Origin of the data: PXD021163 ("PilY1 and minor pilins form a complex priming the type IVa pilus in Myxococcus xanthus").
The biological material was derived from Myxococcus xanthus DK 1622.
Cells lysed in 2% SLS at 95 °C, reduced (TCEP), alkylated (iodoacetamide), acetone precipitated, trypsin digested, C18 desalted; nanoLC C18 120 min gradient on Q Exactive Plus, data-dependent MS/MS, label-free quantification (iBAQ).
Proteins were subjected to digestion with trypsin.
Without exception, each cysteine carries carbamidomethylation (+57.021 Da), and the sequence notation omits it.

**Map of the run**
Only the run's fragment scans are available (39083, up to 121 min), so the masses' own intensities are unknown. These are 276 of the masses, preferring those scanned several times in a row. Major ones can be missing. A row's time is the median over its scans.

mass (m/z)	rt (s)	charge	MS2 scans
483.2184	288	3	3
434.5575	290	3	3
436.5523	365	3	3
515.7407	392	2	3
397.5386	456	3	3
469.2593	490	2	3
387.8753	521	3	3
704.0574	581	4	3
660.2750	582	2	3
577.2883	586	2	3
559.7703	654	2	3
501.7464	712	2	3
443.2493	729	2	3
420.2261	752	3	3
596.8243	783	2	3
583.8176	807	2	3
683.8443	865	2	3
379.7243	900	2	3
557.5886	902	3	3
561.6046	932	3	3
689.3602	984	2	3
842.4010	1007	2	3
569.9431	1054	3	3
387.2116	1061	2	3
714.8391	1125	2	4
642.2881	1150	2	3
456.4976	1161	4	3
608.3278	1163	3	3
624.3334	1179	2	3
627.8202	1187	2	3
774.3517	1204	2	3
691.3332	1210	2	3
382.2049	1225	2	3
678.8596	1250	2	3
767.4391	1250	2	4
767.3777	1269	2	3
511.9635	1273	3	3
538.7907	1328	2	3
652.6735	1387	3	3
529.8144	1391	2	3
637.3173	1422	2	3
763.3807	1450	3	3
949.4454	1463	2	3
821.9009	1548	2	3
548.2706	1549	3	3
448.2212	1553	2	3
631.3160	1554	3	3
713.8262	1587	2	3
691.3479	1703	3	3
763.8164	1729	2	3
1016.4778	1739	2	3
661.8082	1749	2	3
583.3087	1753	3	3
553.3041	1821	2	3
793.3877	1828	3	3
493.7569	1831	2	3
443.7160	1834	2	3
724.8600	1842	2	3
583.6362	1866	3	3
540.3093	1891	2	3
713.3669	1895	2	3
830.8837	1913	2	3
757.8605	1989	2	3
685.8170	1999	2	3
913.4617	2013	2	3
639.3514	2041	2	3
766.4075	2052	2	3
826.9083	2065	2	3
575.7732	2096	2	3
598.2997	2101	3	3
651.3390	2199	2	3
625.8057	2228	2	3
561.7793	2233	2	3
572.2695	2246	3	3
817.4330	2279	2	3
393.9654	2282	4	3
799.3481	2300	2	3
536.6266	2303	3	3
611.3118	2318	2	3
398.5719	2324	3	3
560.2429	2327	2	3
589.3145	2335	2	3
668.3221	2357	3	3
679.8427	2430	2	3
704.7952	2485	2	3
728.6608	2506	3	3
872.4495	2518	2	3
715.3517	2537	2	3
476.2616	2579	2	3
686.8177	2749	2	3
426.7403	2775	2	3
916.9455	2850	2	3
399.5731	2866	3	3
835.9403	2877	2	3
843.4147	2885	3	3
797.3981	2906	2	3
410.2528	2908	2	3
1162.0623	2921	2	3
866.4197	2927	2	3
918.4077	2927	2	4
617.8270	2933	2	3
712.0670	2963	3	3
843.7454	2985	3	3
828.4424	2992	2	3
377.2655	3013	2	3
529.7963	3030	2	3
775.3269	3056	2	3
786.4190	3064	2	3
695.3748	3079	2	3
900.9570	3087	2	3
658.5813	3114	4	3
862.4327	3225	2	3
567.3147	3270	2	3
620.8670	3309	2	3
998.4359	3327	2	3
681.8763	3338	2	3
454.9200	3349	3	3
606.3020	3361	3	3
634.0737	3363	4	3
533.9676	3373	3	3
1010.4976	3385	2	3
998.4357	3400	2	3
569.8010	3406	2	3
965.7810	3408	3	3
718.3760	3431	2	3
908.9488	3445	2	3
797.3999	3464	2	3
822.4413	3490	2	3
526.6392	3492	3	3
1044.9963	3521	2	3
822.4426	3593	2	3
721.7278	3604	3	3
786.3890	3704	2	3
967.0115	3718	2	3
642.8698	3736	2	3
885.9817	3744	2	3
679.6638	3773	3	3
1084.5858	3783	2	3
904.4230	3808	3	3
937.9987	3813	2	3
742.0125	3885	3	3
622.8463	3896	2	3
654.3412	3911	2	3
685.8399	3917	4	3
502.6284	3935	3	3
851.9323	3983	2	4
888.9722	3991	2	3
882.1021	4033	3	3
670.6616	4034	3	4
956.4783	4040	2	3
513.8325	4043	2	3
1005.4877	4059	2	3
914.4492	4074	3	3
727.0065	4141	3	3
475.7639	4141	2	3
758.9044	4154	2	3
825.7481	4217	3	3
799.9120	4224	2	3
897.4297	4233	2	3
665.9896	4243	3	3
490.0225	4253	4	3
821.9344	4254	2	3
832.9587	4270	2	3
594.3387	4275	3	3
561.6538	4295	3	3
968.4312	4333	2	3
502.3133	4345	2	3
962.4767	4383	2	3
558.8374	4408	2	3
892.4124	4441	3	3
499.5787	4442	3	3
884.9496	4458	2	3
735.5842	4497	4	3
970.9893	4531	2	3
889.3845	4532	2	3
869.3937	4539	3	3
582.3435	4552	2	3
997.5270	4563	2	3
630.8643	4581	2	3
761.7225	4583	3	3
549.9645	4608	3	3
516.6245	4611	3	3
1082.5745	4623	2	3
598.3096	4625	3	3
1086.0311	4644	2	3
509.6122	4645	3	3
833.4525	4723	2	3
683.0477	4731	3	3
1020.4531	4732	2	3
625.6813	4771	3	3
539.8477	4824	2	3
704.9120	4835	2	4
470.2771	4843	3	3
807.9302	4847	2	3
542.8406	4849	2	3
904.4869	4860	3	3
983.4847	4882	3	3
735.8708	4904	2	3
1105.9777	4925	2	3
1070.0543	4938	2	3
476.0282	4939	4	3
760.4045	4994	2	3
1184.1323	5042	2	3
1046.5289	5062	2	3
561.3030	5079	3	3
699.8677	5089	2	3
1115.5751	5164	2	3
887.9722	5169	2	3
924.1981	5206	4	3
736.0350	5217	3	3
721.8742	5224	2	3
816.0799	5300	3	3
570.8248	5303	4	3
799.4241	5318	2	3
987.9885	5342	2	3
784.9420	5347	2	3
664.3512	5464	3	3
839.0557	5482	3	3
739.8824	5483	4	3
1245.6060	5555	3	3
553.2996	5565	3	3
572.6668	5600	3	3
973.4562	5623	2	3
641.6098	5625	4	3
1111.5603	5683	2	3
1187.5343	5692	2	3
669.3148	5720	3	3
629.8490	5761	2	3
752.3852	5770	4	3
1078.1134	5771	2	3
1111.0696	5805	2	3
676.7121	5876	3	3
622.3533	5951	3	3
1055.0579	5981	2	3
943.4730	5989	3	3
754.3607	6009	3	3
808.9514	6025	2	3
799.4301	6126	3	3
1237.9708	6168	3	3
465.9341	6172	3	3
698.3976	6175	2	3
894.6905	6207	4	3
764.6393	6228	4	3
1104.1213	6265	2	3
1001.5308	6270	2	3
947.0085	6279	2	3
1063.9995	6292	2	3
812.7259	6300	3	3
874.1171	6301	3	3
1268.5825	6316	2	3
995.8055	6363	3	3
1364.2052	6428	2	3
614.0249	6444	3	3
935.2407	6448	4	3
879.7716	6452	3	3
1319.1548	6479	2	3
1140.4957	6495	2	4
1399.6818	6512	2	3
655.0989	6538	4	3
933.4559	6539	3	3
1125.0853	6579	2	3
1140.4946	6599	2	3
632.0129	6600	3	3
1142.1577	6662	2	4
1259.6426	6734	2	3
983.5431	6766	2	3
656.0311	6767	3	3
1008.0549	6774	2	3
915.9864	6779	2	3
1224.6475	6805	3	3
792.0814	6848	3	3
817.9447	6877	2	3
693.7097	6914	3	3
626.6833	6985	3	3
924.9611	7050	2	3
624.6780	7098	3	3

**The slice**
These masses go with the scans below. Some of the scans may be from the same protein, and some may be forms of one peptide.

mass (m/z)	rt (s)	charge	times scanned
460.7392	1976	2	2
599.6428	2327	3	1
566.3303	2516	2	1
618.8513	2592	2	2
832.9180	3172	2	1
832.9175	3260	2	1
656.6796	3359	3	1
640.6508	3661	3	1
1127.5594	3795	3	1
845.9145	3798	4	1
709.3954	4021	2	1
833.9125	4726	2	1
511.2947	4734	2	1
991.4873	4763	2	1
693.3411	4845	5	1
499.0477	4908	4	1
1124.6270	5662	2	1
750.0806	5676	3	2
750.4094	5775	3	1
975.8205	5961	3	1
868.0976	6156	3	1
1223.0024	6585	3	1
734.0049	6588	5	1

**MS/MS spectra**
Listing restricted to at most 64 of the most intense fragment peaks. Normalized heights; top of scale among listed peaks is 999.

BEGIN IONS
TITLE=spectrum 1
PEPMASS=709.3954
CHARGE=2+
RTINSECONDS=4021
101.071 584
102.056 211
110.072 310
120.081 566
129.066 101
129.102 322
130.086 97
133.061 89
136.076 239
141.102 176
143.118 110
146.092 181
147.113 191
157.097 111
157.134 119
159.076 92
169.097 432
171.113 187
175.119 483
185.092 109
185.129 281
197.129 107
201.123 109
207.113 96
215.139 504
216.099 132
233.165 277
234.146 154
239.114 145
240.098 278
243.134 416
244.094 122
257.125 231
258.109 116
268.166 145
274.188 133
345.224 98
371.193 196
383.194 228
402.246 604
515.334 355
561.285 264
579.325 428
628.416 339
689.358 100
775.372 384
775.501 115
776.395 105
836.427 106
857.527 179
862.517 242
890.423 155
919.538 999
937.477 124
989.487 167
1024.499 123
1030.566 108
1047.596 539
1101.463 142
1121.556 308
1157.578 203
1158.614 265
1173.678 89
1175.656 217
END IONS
Best match: LEQQGSFLLGAVR
Confidence in the match: 0.99
Fragment ions: 919.538 y9, 402.246 y4, 101.071 Q immonium, 120.081 F immonium, 1047.596 y10, 215.139 a2, 175.119 y1, 579.325 y11-H2O(2+), 243.134 b2, 515.334 y5, 628.416 y6, 240.098 internal EQ-H2O, 862.517 y8, 257.125 internal QQ, 1175.656 y11, 102.056 E immonium, 371.193 b3, 171.113 internal LG, 274.188 y2, 258.109 internal EQ, 143.118 internal LG-CO, 1030.566 y10-NH3, 129.066 internal GA, 345.224 y3

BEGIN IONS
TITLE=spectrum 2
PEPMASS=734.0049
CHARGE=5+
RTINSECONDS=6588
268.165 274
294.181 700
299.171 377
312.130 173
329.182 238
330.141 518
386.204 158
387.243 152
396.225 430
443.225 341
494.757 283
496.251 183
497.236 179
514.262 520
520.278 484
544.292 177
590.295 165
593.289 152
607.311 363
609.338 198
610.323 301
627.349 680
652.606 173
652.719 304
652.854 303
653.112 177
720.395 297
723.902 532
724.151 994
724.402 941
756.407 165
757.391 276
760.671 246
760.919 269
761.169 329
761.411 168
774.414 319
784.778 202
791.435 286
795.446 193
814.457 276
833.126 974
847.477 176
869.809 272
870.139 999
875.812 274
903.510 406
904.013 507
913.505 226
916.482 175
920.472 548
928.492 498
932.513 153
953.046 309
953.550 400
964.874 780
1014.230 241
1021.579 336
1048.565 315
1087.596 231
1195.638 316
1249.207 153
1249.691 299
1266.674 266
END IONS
Best match: AINSQIFPGIQGGPLMHVIAGKAVAFKEALSPEFK
Confidence in the match: 0.99
Fragment ions: 833.126 y24(3+), 964.874 y28(3+), 294.181 y2, 627.349 b6, 920.472 y8, 514.262 b5, 330.141 internal NSQ, 904.013 y17(2+) M+1, 928.492 b9, 520.278 y4, 396.225 y7(2+), 903.510 y17(2+), 953.550 y18(2+) M+1, 299.171 b3, 607.311 y5, 443.225 internal INSQ, 1021.579 y19(2+), 774.414 b7, 1195.638 y10, 1048.565 y9, 953.046 y18(2+), 610.323 b6-NH3, 720.395 y6, 791.435 y7, 757.391 b7-NH3, 875.812 y25(3+), 268.165 internal PGI, 1266.674 y11, 329.182 internal SQI, 913.505 y26(3+), 609.338 b6-H2O, 496.251 b5-H2O, 497.236 b5-NH3, 312.130 internal NSQ-H2O, 756.407 b7-H2O, 386.204 b4, 932.513 y27(3+)

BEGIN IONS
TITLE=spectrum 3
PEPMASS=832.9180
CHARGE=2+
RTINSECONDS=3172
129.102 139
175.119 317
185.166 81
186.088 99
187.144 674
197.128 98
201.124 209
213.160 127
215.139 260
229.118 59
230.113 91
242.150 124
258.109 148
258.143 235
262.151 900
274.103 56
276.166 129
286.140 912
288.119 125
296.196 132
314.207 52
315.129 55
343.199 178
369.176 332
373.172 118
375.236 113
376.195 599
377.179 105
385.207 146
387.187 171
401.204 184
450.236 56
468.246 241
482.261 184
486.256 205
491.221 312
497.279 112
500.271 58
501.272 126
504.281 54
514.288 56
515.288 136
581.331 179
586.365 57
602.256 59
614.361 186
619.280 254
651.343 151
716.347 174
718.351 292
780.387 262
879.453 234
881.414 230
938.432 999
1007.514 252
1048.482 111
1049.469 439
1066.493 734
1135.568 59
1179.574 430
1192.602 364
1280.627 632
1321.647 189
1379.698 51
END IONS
Best match: GDIVTIQGYVQNN[+0.9840]SR
Confidence in the match: 0.80
Competing matches: GDIVTIQGYVQN[+0.9840]NSR (0.15)
The site of the modification is ambiguous.
Fragment ions (top candidate): 938.432 y8, 286.140 b3, 262.151 y2, 1066.493 y9, 187.144 internal TI-CO, 1280.627 y11, 1049.469 y9-NH3, 1179.574 y10, 175.119 y1, 491.221 y4, 718.351 y6, 215.139 internal TI, 619.280 y5, 468.246 b5-H2O, 258.143 a3, 881.414 y7, 201.124 internal VT, 486.256 b5, 581.331 b6-H2O, 343.199 internal TIQ, 385.207 b4, 296.196 internal IVT-H2O, 213.160 internal IV, 242.150 internal IQ, 1048.482 y9-H2O, 377.179 y3, 186.088 internal QG, 197.128 internal TI-H2O, 185.166 internal IV-CO, 229.118 internal DI, 602.256 y5-NH3, 314.207 internal IVT, 1379.698 y12

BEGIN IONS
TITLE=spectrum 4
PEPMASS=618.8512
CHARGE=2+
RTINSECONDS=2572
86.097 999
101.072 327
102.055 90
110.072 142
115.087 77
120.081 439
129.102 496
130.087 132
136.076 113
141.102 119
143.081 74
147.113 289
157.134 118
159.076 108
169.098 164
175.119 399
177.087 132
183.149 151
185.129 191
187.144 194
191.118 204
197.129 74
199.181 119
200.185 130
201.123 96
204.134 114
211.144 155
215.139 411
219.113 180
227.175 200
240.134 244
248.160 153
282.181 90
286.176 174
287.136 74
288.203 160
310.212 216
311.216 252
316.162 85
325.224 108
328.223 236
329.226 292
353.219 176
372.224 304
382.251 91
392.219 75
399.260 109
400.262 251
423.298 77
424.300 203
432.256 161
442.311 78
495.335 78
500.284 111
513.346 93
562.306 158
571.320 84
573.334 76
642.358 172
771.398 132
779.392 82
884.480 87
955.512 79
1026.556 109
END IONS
Best match: LPAALEAAGAPAGK
Confidence in the match: 0.99
Fragment ions: 86.097 L/I immonium, 129.102 y1-H2O, 372.224 y4, 147.113 y1, 240.134 internal PAA, 353.219 b4, 642.358 y8, 562.306 y13(2+), 211.144 b2, 183.149 a2, 130.087 y1-NH3, 771.398 y9, 204.134 y2, 500.284 y6, 1026.556 y12, 325.224 a4, 102.055 E immonium, 282.181 b3, 884.480 y10, 571.320 y7, 955.512 y11

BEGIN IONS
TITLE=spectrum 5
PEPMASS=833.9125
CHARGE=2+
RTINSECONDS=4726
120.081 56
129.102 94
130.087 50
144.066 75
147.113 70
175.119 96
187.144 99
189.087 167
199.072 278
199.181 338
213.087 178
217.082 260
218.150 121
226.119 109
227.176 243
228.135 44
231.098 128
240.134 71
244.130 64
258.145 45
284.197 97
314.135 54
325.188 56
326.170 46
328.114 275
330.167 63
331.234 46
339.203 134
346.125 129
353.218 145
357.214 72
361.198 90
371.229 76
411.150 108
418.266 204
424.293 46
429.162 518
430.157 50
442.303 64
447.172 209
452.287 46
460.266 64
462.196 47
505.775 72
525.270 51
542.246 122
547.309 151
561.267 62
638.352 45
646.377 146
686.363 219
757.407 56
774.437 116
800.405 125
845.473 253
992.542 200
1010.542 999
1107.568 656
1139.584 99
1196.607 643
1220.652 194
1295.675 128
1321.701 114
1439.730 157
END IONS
Best match: DTETIDFAQVESLAK
Confidence in the match: 0.99
Fragment ions: 1107.568 y10, 429.162 b4-H2O, 199.072 b2-H2O, 328.114 b3-H2O, 217.082 b2, 845.473 y8, 447.172 b4, 418.266 y4, 992.542 y9, 1220.652 y11, 213.087 internal TE-H2O, 189.087 a2, 547.309 y5, 646.377 y6, 346.125 b3, 231.098 internal TE, 542.246 b5-H2O, 218.150 y2, 774.437 y7, 1321.701 y12, 129.102 y1-H2O, 147.113 y1, 330.167 internal TID, 120.081 F immonium, 757.407 y7-NH3, 130.087 y1-NH3, 462.196 internal DFAQ, 331.234 y3, 228.135 internal QV
Likely also present: LLGSVGEPINPEVWR/2 at m/z 833.45, with 175.119 y1, 227.176 b2, 284.197 b3, 361.198 y2, 371.229 b4, 460.266 y3, 686.363 y5, 800.405 y6, 1010.542 y8, 1139.584 y9, 1196.607 y10, 1295.675 y11, 1439.730 y13

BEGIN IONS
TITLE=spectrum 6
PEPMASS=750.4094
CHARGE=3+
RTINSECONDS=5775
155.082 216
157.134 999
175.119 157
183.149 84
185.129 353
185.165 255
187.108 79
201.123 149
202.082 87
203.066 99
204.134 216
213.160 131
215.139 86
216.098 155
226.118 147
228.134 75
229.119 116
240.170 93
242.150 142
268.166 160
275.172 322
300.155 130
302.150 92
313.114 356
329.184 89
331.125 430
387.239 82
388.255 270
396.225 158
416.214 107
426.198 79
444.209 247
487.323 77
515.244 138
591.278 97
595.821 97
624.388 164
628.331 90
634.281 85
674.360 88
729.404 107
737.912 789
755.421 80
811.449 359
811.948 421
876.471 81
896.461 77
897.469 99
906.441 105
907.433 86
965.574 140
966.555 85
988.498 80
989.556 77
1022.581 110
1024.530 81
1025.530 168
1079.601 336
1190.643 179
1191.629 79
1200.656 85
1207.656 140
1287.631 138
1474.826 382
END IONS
Best match: AIN[+0.9840]SQIFPGIQGGPLMHVIAGK
Confidence in the match: 0.99
Fragment ions: 157.134 a2, 737.912 y15(2+), 331.125 internal N[+0.9840]SQ, 811.948 y16(2+) M+1, 1474.826 y15, 811.449 y16(2+), 313.114 internal N[+0.9840]SQ-H2O, 185.129 b2, 1079.601 y11, 275.172 y3, 388.255 y4, 185.165 internal VI-CO, 444.209 internal IN[+0.9840]SQ, 155.082 internal PG, 204.134 y2, 1190.643 y12-NH3, 1025.530 b10-NH3, 624.388 y6, 268.166 internal PGI, 396.225 internal PGIQ, 216.098 internal SQ, 201.123 internal IN[+0.9840]-CO, 242.150 internal QI, 1207.656 y12, 515.244 b5, 213.160 internal VI, 300.155 b3, 229.119 internal IN[+0.9840], 1022.581 y10, 729.404 y15-NH3(2+), 203.066 internal N[+0.9840]S, 595.821 y12-NH3(2+), 302.150 internal FPG, 628.331 b6, 329.184 internal SQI, 755.421 y7, 187.108 y2-NH3, 487.323 y5

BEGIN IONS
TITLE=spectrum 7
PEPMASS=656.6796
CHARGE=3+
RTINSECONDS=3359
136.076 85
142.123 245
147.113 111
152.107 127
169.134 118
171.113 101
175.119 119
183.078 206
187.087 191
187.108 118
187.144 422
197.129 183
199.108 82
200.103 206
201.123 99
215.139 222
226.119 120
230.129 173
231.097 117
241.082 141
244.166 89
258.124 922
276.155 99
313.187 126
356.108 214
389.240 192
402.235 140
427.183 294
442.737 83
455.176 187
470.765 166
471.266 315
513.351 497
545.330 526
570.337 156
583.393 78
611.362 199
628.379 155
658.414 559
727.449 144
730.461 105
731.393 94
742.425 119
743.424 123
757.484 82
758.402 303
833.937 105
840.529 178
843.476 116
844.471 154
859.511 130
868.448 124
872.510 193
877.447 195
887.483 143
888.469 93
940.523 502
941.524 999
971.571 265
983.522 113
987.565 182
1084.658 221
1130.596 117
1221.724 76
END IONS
Best match: LTSGGTDN[+0.9840]HLMLVDLRPK
Confidence in the match: 0.90
Fragment ions: 513.351 y4, 187.144 a2, 971.571 y8, 215.139 b2, 1084.658 y9, 611.362 y10(2+), 877.447 y16(2+), 197.129 b2-H2O, 840.529 y7, 628.379 y5, 727.449 y6, 868.448 y16-H2O(2+), 147.113 y1, 833.937 y15(2+), 244.166 y2, 1221.724 y10

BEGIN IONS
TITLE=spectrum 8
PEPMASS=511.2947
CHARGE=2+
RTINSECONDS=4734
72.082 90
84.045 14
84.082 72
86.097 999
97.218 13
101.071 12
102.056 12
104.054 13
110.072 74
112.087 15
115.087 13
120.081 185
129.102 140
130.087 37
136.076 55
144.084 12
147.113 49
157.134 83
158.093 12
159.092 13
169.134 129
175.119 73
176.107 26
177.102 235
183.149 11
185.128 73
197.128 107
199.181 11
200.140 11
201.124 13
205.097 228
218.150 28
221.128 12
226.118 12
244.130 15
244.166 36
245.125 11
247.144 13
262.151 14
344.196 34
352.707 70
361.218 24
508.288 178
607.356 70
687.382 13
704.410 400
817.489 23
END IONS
Best match: GFLPVFVSR
Confidence in the match: 0.99
Fragment ions: 86.097 L/I immonium, 704.410 y6, 177.102 a2, 205.097 b2, 120.081 F immonium, 508.288 y4, 169.134 internal PV-CO, 197.128 internal PV, 72.082 V immonium, 175.119 y1, 352.707 y6(2+), 607.356 y5, 344.196 y3-NH3, 361.218 y3, 817.489 y7, 112.087 R-NH3 immonium, 262.151 y2, 247.144 internal VF, 687.382 y6-NH3, 158.093 y1-NH3, 245.125 y2-NH3

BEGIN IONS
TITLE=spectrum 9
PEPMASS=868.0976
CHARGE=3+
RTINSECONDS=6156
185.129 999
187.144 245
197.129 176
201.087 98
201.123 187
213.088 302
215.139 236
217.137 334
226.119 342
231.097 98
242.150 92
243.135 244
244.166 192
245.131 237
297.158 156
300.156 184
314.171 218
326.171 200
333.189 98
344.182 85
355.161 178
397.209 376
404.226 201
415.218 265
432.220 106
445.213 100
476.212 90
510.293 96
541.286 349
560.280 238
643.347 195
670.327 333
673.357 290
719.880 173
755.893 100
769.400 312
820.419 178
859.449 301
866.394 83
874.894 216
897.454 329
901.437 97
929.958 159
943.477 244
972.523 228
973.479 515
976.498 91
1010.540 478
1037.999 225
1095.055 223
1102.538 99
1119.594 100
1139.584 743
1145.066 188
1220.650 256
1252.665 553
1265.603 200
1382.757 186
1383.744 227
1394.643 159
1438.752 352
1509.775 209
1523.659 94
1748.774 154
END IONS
Best match: ALETLESGYEAWLELQVEHAASR
Confidence in the match: 0.99
Fragment ions: 185.129 b2, 1139.584 y10, 1252.665 y11, 973.479 y17(2+), 1010.540 y9, 397.209 b4-H2O, 1438.752 y12, 541.286 y5, 670.327 y6, 897.454 y8, 769.400 y7, 213.088 internal ET-H2O, 415.218 b4, 187.144 internal TL-CO, 243.135 internal LE, 215.139 internal TL, 1037.999 y18(2+), 314.171 b3, 1509.775 y13, 404.226 y4, 326.171 internal LET-H2O, 1145.066 y20(2+), 197.129 internal TL-H2O, 719.880 y12(2+), 929.958 y16(2+), 201.087 internal EA, 231.097 internal ET, 333.189 y3, 901.437 y15(2+), 510.293 b5-H2O, 242.150 internal LQ, 344.182 internal LET
Likely also present: MLAEVVVLPQEEYENWIQEQR/3 at m/z 868.43, with 245.131 b2, 432.220 y3, 445.213 b4, 560.280 y4, 643.347 b6, 859.449 y6, 1394.643 y10

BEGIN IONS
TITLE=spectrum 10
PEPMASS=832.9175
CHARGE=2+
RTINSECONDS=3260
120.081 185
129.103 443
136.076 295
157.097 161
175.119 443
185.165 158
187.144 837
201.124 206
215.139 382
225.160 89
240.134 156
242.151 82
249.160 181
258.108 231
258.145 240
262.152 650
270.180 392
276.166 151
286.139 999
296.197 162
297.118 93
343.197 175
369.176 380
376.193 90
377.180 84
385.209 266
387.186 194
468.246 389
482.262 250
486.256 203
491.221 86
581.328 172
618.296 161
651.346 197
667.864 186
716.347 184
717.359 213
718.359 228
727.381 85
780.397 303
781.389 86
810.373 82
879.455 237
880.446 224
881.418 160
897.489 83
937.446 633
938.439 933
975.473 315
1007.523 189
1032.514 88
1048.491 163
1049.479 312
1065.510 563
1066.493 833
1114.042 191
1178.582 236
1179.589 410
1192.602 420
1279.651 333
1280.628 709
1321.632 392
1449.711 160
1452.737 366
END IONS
Best match: GDIVTIQGYVQNN[+0.9840]SR
Confidence in the match: 0.75
Competing matches: GDIVTIQGYVQN[+0.9840]NSR (0.20)
The site of the modification is ambiguous.
Fragment ions (top candidate): 286.139 b3, 938.439 y8, 187.144 internal TI-CO, 1066.493 y9, 1280.628 y11, 262.152 y2, 175.119 y1, 1179.589 y10, 468.246 b5-H2O, 215.139 internal TI, 1049.479 y9-NH3, 136.076 Y immonium, 385.209 b4, 258.145 a3, 718.359 y6, 201.124 internal VT, 486.256 b5, 343.197 internal TIQ, 581.328 b6-H2O, 1048.491 y9-H2O, 881.418 y7, 491.221 y4, 377.180 y3, 242.151 internal IQ

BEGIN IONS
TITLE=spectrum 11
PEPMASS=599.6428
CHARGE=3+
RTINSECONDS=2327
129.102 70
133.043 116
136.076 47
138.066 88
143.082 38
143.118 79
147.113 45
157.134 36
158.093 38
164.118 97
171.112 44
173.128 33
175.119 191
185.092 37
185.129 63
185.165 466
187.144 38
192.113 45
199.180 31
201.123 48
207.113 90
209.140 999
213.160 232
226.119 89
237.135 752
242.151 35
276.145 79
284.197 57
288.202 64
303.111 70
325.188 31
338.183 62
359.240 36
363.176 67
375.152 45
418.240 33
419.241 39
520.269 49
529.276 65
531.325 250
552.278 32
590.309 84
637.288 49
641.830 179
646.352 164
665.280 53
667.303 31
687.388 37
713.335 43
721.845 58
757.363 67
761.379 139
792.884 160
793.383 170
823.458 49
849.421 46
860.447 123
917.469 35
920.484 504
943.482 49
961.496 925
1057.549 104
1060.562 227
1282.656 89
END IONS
Best match: VLAACPQHPYATELAR
Confidence in the match: 0.99
Fragment ions: 920.484 y8, 185.165 a2, 213.160 b2, 175.119 y1, 641.830 y11(2+), 793.383 y14(2+) M+1, 792.884 y14(2+), 133.043 C(cam) immonium, 1057.549 y9, 1282.656 y11, 303.111 internal AAC, 757.363 y13(2+), 363.176 internal PQH, 529.276 y9(2+), 721.845 y12(2+), 284.197 b3, 520.269 y9-H2O(2+), 136.076 Y immonium, 849.421 y15(2+), 713.335 y12-NH3(2+), 158.093 y1-NH3, 359.240 y3

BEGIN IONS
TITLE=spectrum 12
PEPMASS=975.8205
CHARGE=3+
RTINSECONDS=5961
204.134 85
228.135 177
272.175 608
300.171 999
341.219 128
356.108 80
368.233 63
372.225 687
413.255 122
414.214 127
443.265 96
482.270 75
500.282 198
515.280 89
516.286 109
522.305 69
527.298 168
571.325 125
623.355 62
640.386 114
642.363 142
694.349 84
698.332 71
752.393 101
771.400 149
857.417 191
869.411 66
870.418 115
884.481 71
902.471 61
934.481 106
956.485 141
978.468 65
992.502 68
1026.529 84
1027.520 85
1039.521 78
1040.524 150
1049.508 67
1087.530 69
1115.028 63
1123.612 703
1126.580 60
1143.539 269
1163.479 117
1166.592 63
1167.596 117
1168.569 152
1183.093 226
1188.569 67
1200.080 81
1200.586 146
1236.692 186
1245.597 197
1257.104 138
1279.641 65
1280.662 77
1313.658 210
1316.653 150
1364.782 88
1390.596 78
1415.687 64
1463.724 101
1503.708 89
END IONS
Against scan 4, this peptide measures about 1688.75 Da heavier. Shared peaks include that scan's y2, y4, y6, y7, y8, y9 and y10.
Best match: LWINLGMDDGMDEAKLPAALEAAGAPAGK
Confidence in the match: 0.99
Fragment ions: 300.171 b2, 1123.612 y13, 372.225 y4, 272.175 a2, 1143.539 y24(2+), 1313.658 y27(2+), 500.282 y6, 1236.692 y14, 228.135 internal IN, 527.298 b4, 771.400 y9, 1200.586 y25(2+) M+1, 642.363 y8, 1257.104 y26(2+), 341.219 internal INL, 414.214 internal WIN, 571.325 y7, 413.255 b3, 640.386 b5, 934.481 y20(2+), 443.265 y5, 1364.782 y15, 204.134 y2, 1200.080 y25(2+), 884.481 y10, 1049.508 y22(2+), 1115.028 y23(2+), 623.355 b5-NH3

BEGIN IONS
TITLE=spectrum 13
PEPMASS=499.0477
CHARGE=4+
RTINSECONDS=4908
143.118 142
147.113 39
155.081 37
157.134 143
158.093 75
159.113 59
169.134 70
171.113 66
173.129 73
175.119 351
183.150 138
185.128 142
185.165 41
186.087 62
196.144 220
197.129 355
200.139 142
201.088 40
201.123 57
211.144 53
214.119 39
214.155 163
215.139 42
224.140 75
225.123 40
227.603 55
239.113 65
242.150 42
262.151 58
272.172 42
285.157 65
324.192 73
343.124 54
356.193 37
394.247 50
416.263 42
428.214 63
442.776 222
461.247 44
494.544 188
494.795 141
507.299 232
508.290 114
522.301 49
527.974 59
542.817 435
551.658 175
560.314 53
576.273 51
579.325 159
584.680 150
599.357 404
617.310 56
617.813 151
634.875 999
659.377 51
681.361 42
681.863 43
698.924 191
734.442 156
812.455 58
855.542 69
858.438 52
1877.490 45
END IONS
Best match: QIVANAKALAEALQRAGLR
Confidence in the match: 0.99
Fragment ions: 634.875 y12(2+), 542.817 y10(2+), 599.357 y11(2+), 175.119 y1, 507.299 y9(2+), 442.776 y8(2+), 698.924 y13(2+), 494.544 prec-H2O(4+), 551.658 y16(3+), 214.155 a2, 579.325 b6-H2O, 734.442 y14(2+), 584.680 y17(3+), 157.134 internal AL-CO, 143.118 internal VA-CO, 185.128 internal AL, 200.139 internal AK, 494.795 prec-NH3(4+), 508.290 b5-H2O, 158.093 y1-NH3, 224.140 b2-H2O, 324.192 b3-NH3, 171.113 internal VA, 285.157 internal VAN, 186.087 internal AN, 527.974 y15(3+), 394.247 b4-H2O, 242.150 b2, 416.263 y4, 201.088 internal AE, 225.123 b2-NH3, 356.193 internal VANA

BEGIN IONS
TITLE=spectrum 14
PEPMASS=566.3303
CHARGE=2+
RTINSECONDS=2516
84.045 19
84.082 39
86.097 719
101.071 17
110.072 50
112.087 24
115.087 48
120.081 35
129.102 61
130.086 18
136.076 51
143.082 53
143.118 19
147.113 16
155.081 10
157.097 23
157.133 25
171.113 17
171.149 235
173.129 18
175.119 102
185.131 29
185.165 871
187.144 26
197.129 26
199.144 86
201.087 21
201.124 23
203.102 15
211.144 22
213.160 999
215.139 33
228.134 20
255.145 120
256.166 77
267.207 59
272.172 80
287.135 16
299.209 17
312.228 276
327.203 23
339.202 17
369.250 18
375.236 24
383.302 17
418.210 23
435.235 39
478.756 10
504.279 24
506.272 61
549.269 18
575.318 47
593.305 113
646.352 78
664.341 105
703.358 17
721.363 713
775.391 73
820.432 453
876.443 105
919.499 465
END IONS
Best match: VIVVGASAYPR
Confidence in the match: 0.99
Fragment ions: 213.160 b2, 185.165 a2, 86.097 L/I immonium, 721.363 y7, 919.499 y9, 820.432 y8, 312.228 b3, 171.149 internal VV-CO, 255.145 y2-NH3, 593.305 y5, 664.341 y6, 175.119 y1, 199.144 internal VV, 272.172 y2, 256.166 internal VVG, 506.272 y4, 129.102 internal VG-CO, 136.076 Y immonium, 435.235 y3, 112.087 R-NH3 immonium, 327.203 internal VVGA, 418.210 y3-NH3, 157.097 internal VG, 228.134 internal VGA, 369.250 internal IVVG, 703.358 y7-H2O, 287.135 internal GASA

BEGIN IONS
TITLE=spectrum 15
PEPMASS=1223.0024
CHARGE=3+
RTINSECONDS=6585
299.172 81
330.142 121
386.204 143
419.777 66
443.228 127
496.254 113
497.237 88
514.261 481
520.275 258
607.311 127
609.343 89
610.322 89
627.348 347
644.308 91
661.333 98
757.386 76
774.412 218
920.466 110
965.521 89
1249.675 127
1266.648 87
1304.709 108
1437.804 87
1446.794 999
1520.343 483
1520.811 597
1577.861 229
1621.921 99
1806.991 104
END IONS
Best match: AINSQIFPGIQGGPLMHVIAGKAVAFKEALSPEFK via the M+1 peak
Confidence in the match: 0.90
Fragment ions: 1446.794 y28(2+), 1520.343 y29(2+), 514.261 b5, 627.348 b6, 520.275 y4, 774.412 b7, 386.204 b4, 443.228 internal INSQ, 607.311 y5, 330.142 internal NSQ, 496.254 b5-H2O, 920.466 y8, 1304.709 y25-NH3(2+), 1621.921 y15, 610.322 b6-NH3, 609.343 b6-H2O, 497.237 b5-NH3, 1266.648 y11, 1437.804 y28-H2O(2+), 299.172 b3, 757.386 b7-NH3

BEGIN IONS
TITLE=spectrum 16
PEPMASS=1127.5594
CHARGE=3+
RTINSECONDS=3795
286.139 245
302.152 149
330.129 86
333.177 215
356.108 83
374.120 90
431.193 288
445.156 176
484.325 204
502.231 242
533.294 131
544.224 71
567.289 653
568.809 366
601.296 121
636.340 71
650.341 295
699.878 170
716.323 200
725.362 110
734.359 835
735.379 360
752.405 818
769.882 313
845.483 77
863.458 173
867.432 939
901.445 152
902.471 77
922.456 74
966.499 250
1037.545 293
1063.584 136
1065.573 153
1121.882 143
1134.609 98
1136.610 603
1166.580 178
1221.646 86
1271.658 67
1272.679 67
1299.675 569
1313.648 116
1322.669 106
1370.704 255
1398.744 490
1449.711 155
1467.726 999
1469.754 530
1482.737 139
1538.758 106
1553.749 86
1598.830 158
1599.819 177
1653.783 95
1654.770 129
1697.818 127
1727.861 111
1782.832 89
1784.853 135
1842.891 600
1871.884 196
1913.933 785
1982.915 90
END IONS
Best match: TLLRPTYGYAYVAEEDAPGFEAVN[+0.9840]GKPHGEK
Confidence in the match: 0.99
Fragment ions: 1467.726 y14, 867.432 y8, 734.359 y14(2+), 752.405 y7, 1913.933 b17, 567.289 y5, 1136.610 b10, 1842.891 b16, 1299.675 b11, 1398.744 b12, 568.809 b10(2+), 769.882 y15(2+), 650.341 b11(2+), 1037.545 y10, 431.193 internal PGFE, 966.499 y9, 286.139 internal AVN[+0.9840], 502.231 internal PGFEA, 333.177 y3, 484.325 b4, 1166.580 y11, 445.156 internal AEED, 699.878 b12(2+), 1598.830 b14, 1449.711 y14-H2O, 1065.573 b9, 302.152 internal PGF, 1121.882 prec-NH3(3+), 533.294 b9(2+), 601.296 internal PGFEAV, 1313.648 y12, 1727.861 b15, 725.362 y14-H2O(2+), 1538.758 y15, 1653.783 y16, 374.120 internal EED, 1982.915 y19, 1782.832 y17, 330.129 internal AEE, 356.108 internal EED-H2O, 845.483 b7

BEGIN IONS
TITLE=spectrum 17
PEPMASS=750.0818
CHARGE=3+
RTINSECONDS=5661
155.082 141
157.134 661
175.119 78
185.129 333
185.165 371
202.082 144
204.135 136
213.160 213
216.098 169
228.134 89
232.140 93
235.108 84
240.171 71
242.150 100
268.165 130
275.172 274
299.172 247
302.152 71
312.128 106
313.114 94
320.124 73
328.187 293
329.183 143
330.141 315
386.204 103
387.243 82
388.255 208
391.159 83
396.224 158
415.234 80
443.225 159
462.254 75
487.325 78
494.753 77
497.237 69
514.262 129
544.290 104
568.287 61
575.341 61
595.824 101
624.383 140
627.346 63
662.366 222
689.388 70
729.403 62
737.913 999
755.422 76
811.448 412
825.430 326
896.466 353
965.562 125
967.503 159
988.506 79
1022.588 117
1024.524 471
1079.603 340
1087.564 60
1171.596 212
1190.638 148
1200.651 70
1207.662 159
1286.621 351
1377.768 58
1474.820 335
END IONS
Compared with scan 6, this peptide measures about 0.98 Da lighter. Recurring here: scan 6's y6, y7, y10, y11, y12, y15, y15(2+) and y16(2+). Moved by the same mass: that scan's b3 to 299.172, b5 to 514.262, b6 to 627.346.
Best match: AINSQIFPGIQGGPLMHVIAGK
Confidence in the match: 0.99
Fragment ions: 737.913 y15(2+), 157.134 a2, 811.448 y16(2+), 185.165 internal VI-CO, 1079.603 y11, 1474.820 y15, 185.129 b2, 330.141 internal NSQ, 275.172 y3, 299.172 b3, 213.160 internal VI, 388.255 y4, 216.098 internal SQ, 1207.662 y12, 443.225 internal INSQ, 396.224 internal PGIQ, 1190.638 y12-NH3, 202.082 internal NS, 329.183 internal SQI, 155.082 internal PG, 624.383 y6, 204.135 y2, 268.165 internal PGI, 514.262 b5, 965.562 y9, 1022.588 y10, 312.128 internal NSQ-H2O, 386.204 b4, 595.824 y12-NH3(2+), 242.150 internal QI, 228.134 internal IN, 415.234 internal IFPG, 487.325 y5, 755.422 y7, 302.152 internal FPG, 689.388 y14(2+), 497.237 b5-NH3, 627.346 b6, 729.403 y15-NH3(2+), 1377.768 y14

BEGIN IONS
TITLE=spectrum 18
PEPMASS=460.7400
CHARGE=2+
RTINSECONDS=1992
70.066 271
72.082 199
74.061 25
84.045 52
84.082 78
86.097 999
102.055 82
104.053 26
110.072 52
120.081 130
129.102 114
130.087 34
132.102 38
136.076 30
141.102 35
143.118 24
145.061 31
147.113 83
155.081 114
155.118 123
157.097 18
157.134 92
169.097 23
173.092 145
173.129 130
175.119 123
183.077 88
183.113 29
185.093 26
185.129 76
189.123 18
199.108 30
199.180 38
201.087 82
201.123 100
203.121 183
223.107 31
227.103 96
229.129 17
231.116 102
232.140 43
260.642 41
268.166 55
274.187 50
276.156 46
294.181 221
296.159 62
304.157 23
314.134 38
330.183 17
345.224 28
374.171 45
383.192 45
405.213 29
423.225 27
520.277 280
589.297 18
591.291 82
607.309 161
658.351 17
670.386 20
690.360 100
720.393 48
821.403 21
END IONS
Against scan 2, this peptide measures about 2745.52 Da lighter. Shared peaks include that scan's y2, y4, y5 and y6.
Best match: EALSPEFK
Confidence in the match: 0.99
Fragment ions: 86.097 L/I immonium, 520.277 y4, 70.066 P immonium, 294.181 y2, 607.309 y5, 173.092 a2, 173.129 internal LS-CO, 120.081 F immonium, 129.102 y1-H2O, 201.123 internal LS, 227.103 internal PE, 157.134 internal AL-CO, 183.077 b2-H2O, 147.113 y1, 102.055 a1, 201.087 b2, 84.082 K-NH3 immonium, 185.129 internal AL, 296.159 b3-H2O, 84.045 E-H2O immonium, 720.393 y6, 374.171 internal PEF, 383.192 b4-H2O, 260.642 y4(2+), 314.134 internal SPE, 130.087 y1-NH3, 199.108 internal PE-CO, 405.213 y3-H2O, 183.113 internal LS-H2O, 423.225 y3, 185.093 internal SP, 304.157 y5(2+), 157.097 internal SP-CO, 589.297 y5-H2O

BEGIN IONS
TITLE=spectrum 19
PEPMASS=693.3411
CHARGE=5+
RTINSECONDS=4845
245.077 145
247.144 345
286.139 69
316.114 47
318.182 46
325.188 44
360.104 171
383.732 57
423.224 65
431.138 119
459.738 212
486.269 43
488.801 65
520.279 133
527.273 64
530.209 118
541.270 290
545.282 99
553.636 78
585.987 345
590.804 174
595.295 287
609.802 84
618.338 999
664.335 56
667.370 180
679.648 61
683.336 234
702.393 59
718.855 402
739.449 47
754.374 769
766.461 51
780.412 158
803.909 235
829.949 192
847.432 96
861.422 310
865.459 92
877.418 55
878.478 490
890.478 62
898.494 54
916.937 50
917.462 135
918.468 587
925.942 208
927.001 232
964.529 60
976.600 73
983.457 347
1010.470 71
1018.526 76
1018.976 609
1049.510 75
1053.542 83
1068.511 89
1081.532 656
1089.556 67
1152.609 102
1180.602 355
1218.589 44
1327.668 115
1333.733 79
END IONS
Best match: TDLRPTYAYVFVADEDVAAFEATHGKPHGER
Confidence in the match: 0.99
Fragment ions: 754.374 y14(2+), 1081.532 b9, 1018.976 y19(2+), 918.468 b8, 718.855 y13(2+), 1180.602 b10, 983.457 y18(2+), 247.144 internal VF, 861.422 y16(2+), 541.270 b9(2+), 595.295 y5, 803.909 y15(2+), 683.336 y12(2+), 459.738 b8(2+), 925.942 y17(2+), 590.804 b10(2+), 360.104 internal DED, 780.412 y7, 245.077 internal DE, 917.462 y8, 431.138 internal ADED, 1327.668 b11, 1152.609 a10, 545.282 y10(2+), 847.432 b7, 1068.511 y20(2+), 609.802 y11(2+), 1053.542 a9, 1018.526 y9, 1049.510 b19(2+), 1010.470 y19-NH3(2+), 286.139 internal VAD, 1089.556 y10, 890.478 a8, 679.648 y19(3+), 664.335 b11(2+), 916.937 y17-H2O(2+), 316.114 internal ADE, 318.182 internal FVA, 1218.589 y11, 486.269 b4

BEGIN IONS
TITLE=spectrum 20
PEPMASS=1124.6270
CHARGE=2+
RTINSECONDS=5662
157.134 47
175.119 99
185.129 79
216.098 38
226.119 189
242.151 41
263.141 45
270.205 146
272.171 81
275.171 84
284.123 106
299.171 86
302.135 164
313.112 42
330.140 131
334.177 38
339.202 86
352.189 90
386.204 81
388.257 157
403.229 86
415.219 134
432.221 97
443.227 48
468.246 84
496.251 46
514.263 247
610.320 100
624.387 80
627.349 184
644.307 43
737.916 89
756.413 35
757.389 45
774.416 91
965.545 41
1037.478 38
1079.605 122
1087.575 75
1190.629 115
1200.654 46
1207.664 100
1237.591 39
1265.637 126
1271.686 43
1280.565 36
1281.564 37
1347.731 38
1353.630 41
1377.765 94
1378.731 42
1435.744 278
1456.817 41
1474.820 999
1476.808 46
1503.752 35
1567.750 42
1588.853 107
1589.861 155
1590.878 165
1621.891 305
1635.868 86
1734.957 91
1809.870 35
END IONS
The same neutral mass as scan 17, at another charge and at about the same time. Shared peaks include scan 17's y3, y4, y6, y11, y12, y14, y15 and y15(2+).
Best match: AINSQIFPGIQGGPLMHVIAGK
Confidence in the match: 0.90
Fragment ions: 1474.820 y15, 1621.891 y16, 514.263 b5, 627.349 b6, 388.257 y4, 330.140 internal NSQ, 1079.605 y11, 1190.629 y12-NH3, 610.320 b6-NH3, 1207.664 y12, 1377.765 y14, 774.416 b7, 737.916 y15(2+), 299.171 b3, 275.171 y3, 386.204 b4, 624.387 y6, 185.129 b2, 443.227 internal INSQ, 157.134 a2, 496.251 b5-H2O, 757.389 b7-NH3, 242.151 internal QI, 216.098 internal SQ

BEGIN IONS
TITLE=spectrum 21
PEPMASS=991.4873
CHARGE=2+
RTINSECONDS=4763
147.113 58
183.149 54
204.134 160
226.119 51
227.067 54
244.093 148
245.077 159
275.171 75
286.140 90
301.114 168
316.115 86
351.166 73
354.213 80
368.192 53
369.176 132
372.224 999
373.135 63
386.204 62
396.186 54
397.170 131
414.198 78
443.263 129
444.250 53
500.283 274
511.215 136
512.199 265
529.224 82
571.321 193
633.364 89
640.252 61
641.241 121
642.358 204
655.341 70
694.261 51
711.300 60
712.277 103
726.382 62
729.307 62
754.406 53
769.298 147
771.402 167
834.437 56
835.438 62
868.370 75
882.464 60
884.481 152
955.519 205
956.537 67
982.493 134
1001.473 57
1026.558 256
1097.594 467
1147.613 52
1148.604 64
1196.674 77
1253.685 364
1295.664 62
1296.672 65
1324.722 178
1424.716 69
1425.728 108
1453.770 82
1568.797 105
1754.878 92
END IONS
Best match: QDGLDEAGVAAALEAAGAPAGK
Confidence in the match: 0.90
Fragment ions: 372.224 y4, 1097.594 y13, 1253.685 y15, 500.283 y6, 512.199 b5-NH3, 1026.558 y12, 955.519 y11, 642.358 y8, 571.321 y7, 1324.722 y16, 301.114 b3, 771.402 y9, 204.134 y2, 245.077 internal DE, 884.481 y10, 244.093 b2, 769.298 b8-NH3, 511.215 b5-H2O, 982.493 prec-H2O(2+), 397.170 b4-NH3, 443.263 y5, 641.241 b6-NH3, 1568.797 y18, 712.277 b7-NH3, 286.140 internal DGL, 316.115 internal DEA, 529.224 b5, 1453.770 y17, 354.213 y4-H2O, 414.198 b4, 1196.674 y14, 868.370 b9-NH3, 275.171 y3, 373.135 internal DEAG, 386.204 a4, 729.307 b7, 640.252 b6-H2O, 711.300 b7-H2O, 147.113 y1, 396.186 b4-H2O, 227.067 b2-NH3, 226.119 internal GAP

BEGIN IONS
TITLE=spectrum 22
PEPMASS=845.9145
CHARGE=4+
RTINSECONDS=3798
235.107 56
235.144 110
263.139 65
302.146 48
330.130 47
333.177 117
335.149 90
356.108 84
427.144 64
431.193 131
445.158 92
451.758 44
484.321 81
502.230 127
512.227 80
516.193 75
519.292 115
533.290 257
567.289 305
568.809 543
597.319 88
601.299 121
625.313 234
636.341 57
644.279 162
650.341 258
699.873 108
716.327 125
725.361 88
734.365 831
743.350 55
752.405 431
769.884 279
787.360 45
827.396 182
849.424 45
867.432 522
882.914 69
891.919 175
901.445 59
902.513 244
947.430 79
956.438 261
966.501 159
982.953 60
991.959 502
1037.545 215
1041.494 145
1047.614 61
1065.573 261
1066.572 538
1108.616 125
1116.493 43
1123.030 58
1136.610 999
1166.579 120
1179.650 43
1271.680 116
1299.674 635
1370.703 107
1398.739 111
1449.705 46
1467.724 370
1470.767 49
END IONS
Same neutral mass as scan 16, in a different charge state and at about the same time. Recurring here: scan 16's y7, y8, y9, y10, y11, y14, y14(2+) and y15(2+).
Best match: TLLRPTYGYAYVAEEDAPGFEAVN[+0.9840]GKPHGEK
Confidence in the match: 0.99
Fragment ions: 1136.610 b10, 734.365 y14(2+), 1299.674 b11, 568.809 b10(2+), 867.432 y8, 991.959 y19(2+), 752.405 y7, 1467.724 y14, 567.289 y5, 769.884 y15(2+), 1065.573 b9, 956.438 y18(2+), 650.341 b11(2+), 533.290 b9(2+), 902.513 b8, 1037.545 y10, 827.396 y16(2+), 891.919 y17(2+), 966.501 y9, 1041.494 y20(2+), 431.193 internal PGFE, 502.230 internal PGFEA, 1108.616 a10, 601.299 internal PGFEAV, 1166.579 y11, 333.177 y3, 1271.680 a11, 1398.739 b12, 235.144 internal YV-CO, 699.873 b12(2+), 445.158 internal AEED, 725.361 y14-H2O(2+), 484.321 b4, 947.430 y18-H2O(2+), 882.914 y17-H2O(2+), 263.139 internal YV, 982.953 y19-H2O(2+), 1123.030 y21(2+), 235.107 internal YA, 330.130 internal AEE, 1449.705 y14-H2O, 849.424 y8-H2O, 451.758 b8(2+)

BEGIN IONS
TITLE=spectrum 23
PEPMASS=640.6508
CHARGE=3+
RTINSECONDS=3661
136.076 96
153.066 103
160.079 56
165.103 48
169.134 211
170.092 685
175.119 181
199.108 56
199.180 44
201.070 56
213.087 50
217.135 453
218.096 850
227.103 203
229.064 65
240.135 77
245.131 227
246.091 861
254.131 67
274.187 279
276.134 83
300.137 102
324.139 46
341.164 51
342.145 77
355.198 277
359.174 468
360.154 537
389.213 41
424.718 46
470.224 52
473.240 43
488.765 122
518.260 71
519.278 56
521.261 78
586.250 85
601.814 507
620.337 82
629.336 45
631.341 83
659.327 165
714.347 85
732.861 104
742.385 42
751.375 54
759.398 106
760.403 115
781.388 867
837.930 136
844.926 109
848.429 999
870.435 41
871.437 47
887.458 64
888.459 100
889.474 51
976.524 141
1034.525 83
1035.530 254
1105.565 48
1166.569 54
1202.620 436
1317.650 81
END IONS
Best match: NMIPFDPEKPMTTSGVR
Confidence in the match: 0.99
Fragment ions: 848.429 y8, 781.388 y14(2+), 246.091 b2, 218.096 a2, 360.154 internal PFD, 601.814 y11(2+), 359.174 b3, 217.135 internal MI-CO, 1202.620 y11, 274.187 y2, 355.198 internal PEK, 245.131 internal MI, 227.103 internal PE, 175.119 y1, 659.327 y12(2+), 976.524 y9, 837.930 y15(2+), 488.765 y9(2+), 732.861 y13(2+), 586.250 internal PFDPE, 714.347 internal PFDPEK, 620.337 y6, 1317.650 y12, 521.261 y14(3+), 342.145 b3-NH3, 229.064 b2-NH3, 199.108 internal PE-CO, 751.375 y7, 470.224 internal DPEK, 341.164 b3-H2O, 213.087 internal DP, 1105.565 y10, 424.718 y8(2+), 473.240 internal IPFD

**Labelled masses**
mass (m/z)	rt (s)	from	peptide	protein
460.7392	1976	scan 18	EALSPEFK	glyA
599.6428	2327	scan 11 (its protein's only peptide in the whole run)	VLAACPQHPYATELAR	Membrane protein (Q1DE82) (rests on one peptide)
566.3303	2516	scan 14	VIVVGASAYPR	glyA
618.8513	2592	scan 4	LPAALEAAGAPAGK	dedA
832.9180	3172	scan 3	GDIVTIQGYVQNN[+0.9840]SR (site uncertain)	Uncharacterized protein (Q1D959)
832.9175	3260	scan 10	GDIVTIQGYVQNN[+0.9840]SR (site uncertain)	Uncharacterized protein (Q1D959)
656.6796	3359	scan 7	LTSGGTDN[+0.9840]HLMLVDLRPK	glyA
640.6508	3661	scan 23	NMIPFDPEKPMTTSGVR	glyA
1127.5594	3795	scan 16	TLLRPTYGYAYVAEEDAPGFEAVN[+0.9840]GKPHGEK	dedA
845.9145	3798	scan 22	TLLRPTYGYAYVAEEDAPGFEAVN[+0.9840]GKPHGEK	dedA
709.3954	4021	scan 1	LEQQGSFLLGAVR	Uncharacterized protein (Q1D8T5)
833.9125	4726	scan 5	DTETIDFAQVESLAK	glyA
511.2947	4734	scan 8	GFLPVFVSR	Uncharacterized protein (Q1D8T5)
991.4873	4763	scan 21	QDGLDEAGVAAALEAAGAPAGK	dedA
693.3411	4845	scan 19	TDLRPTYAYVFVADEDVAAFEATHGKPHGER	dedA
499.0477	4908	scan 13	QIVANAKALAEALQRAGLR	glyA
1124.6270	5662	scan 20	AINSQIFPGIQGGPLMHVIAGK	glyA
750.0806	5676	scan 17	AINSQIFPGIQGGPLMHVIAGK	glyA
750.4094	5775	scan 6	AIN[+0.9840]SQIFPGIQGGPLMHVIAGK	glyA
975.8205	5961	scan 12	LWINLGMDDGMDEAKLPAALEAAGAPAGK	dedA
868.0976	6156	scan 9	ALETLESGYEAWLELQVEHAASR	Uncharacterized protein (Q1D8T5)
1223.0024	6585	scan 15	AINSQIFPGIQGGPLMHVIAGKAVAFKEALSPEFK via the M+1 peak	glyA
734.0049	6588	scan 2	AINSQIFPGIQGGPLMHVIAGKAVAFKEALSPEFK	glyA

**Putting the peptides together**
- Scans 1, 8 and 9: 3 peptides of Uncharacterized protein (MXAN_2721, Q1D8T5). These scans cover residues 30-52, 62-74 and 240-248 of its 307 residues.
- Scans 2, 5, 6, 7, 13, 14, 15, 17, 18, 20 and 23: 8 peptides of Serine hydroxymethyltransferase (glyA, Q1D345). These scans cover residues 149-163, 169-179, 248-282, 287-323 and 344-360 of its 418 residues.
- Scans 4, 12, 16, 19, 21 and 22: 5 peptides of ATP-dependent helicase, DEAD/DEAH-box family (dedA, Q1D015). These scans cover residues 642-670, 674-704, 743-764 and 768-798 of its 808 residues.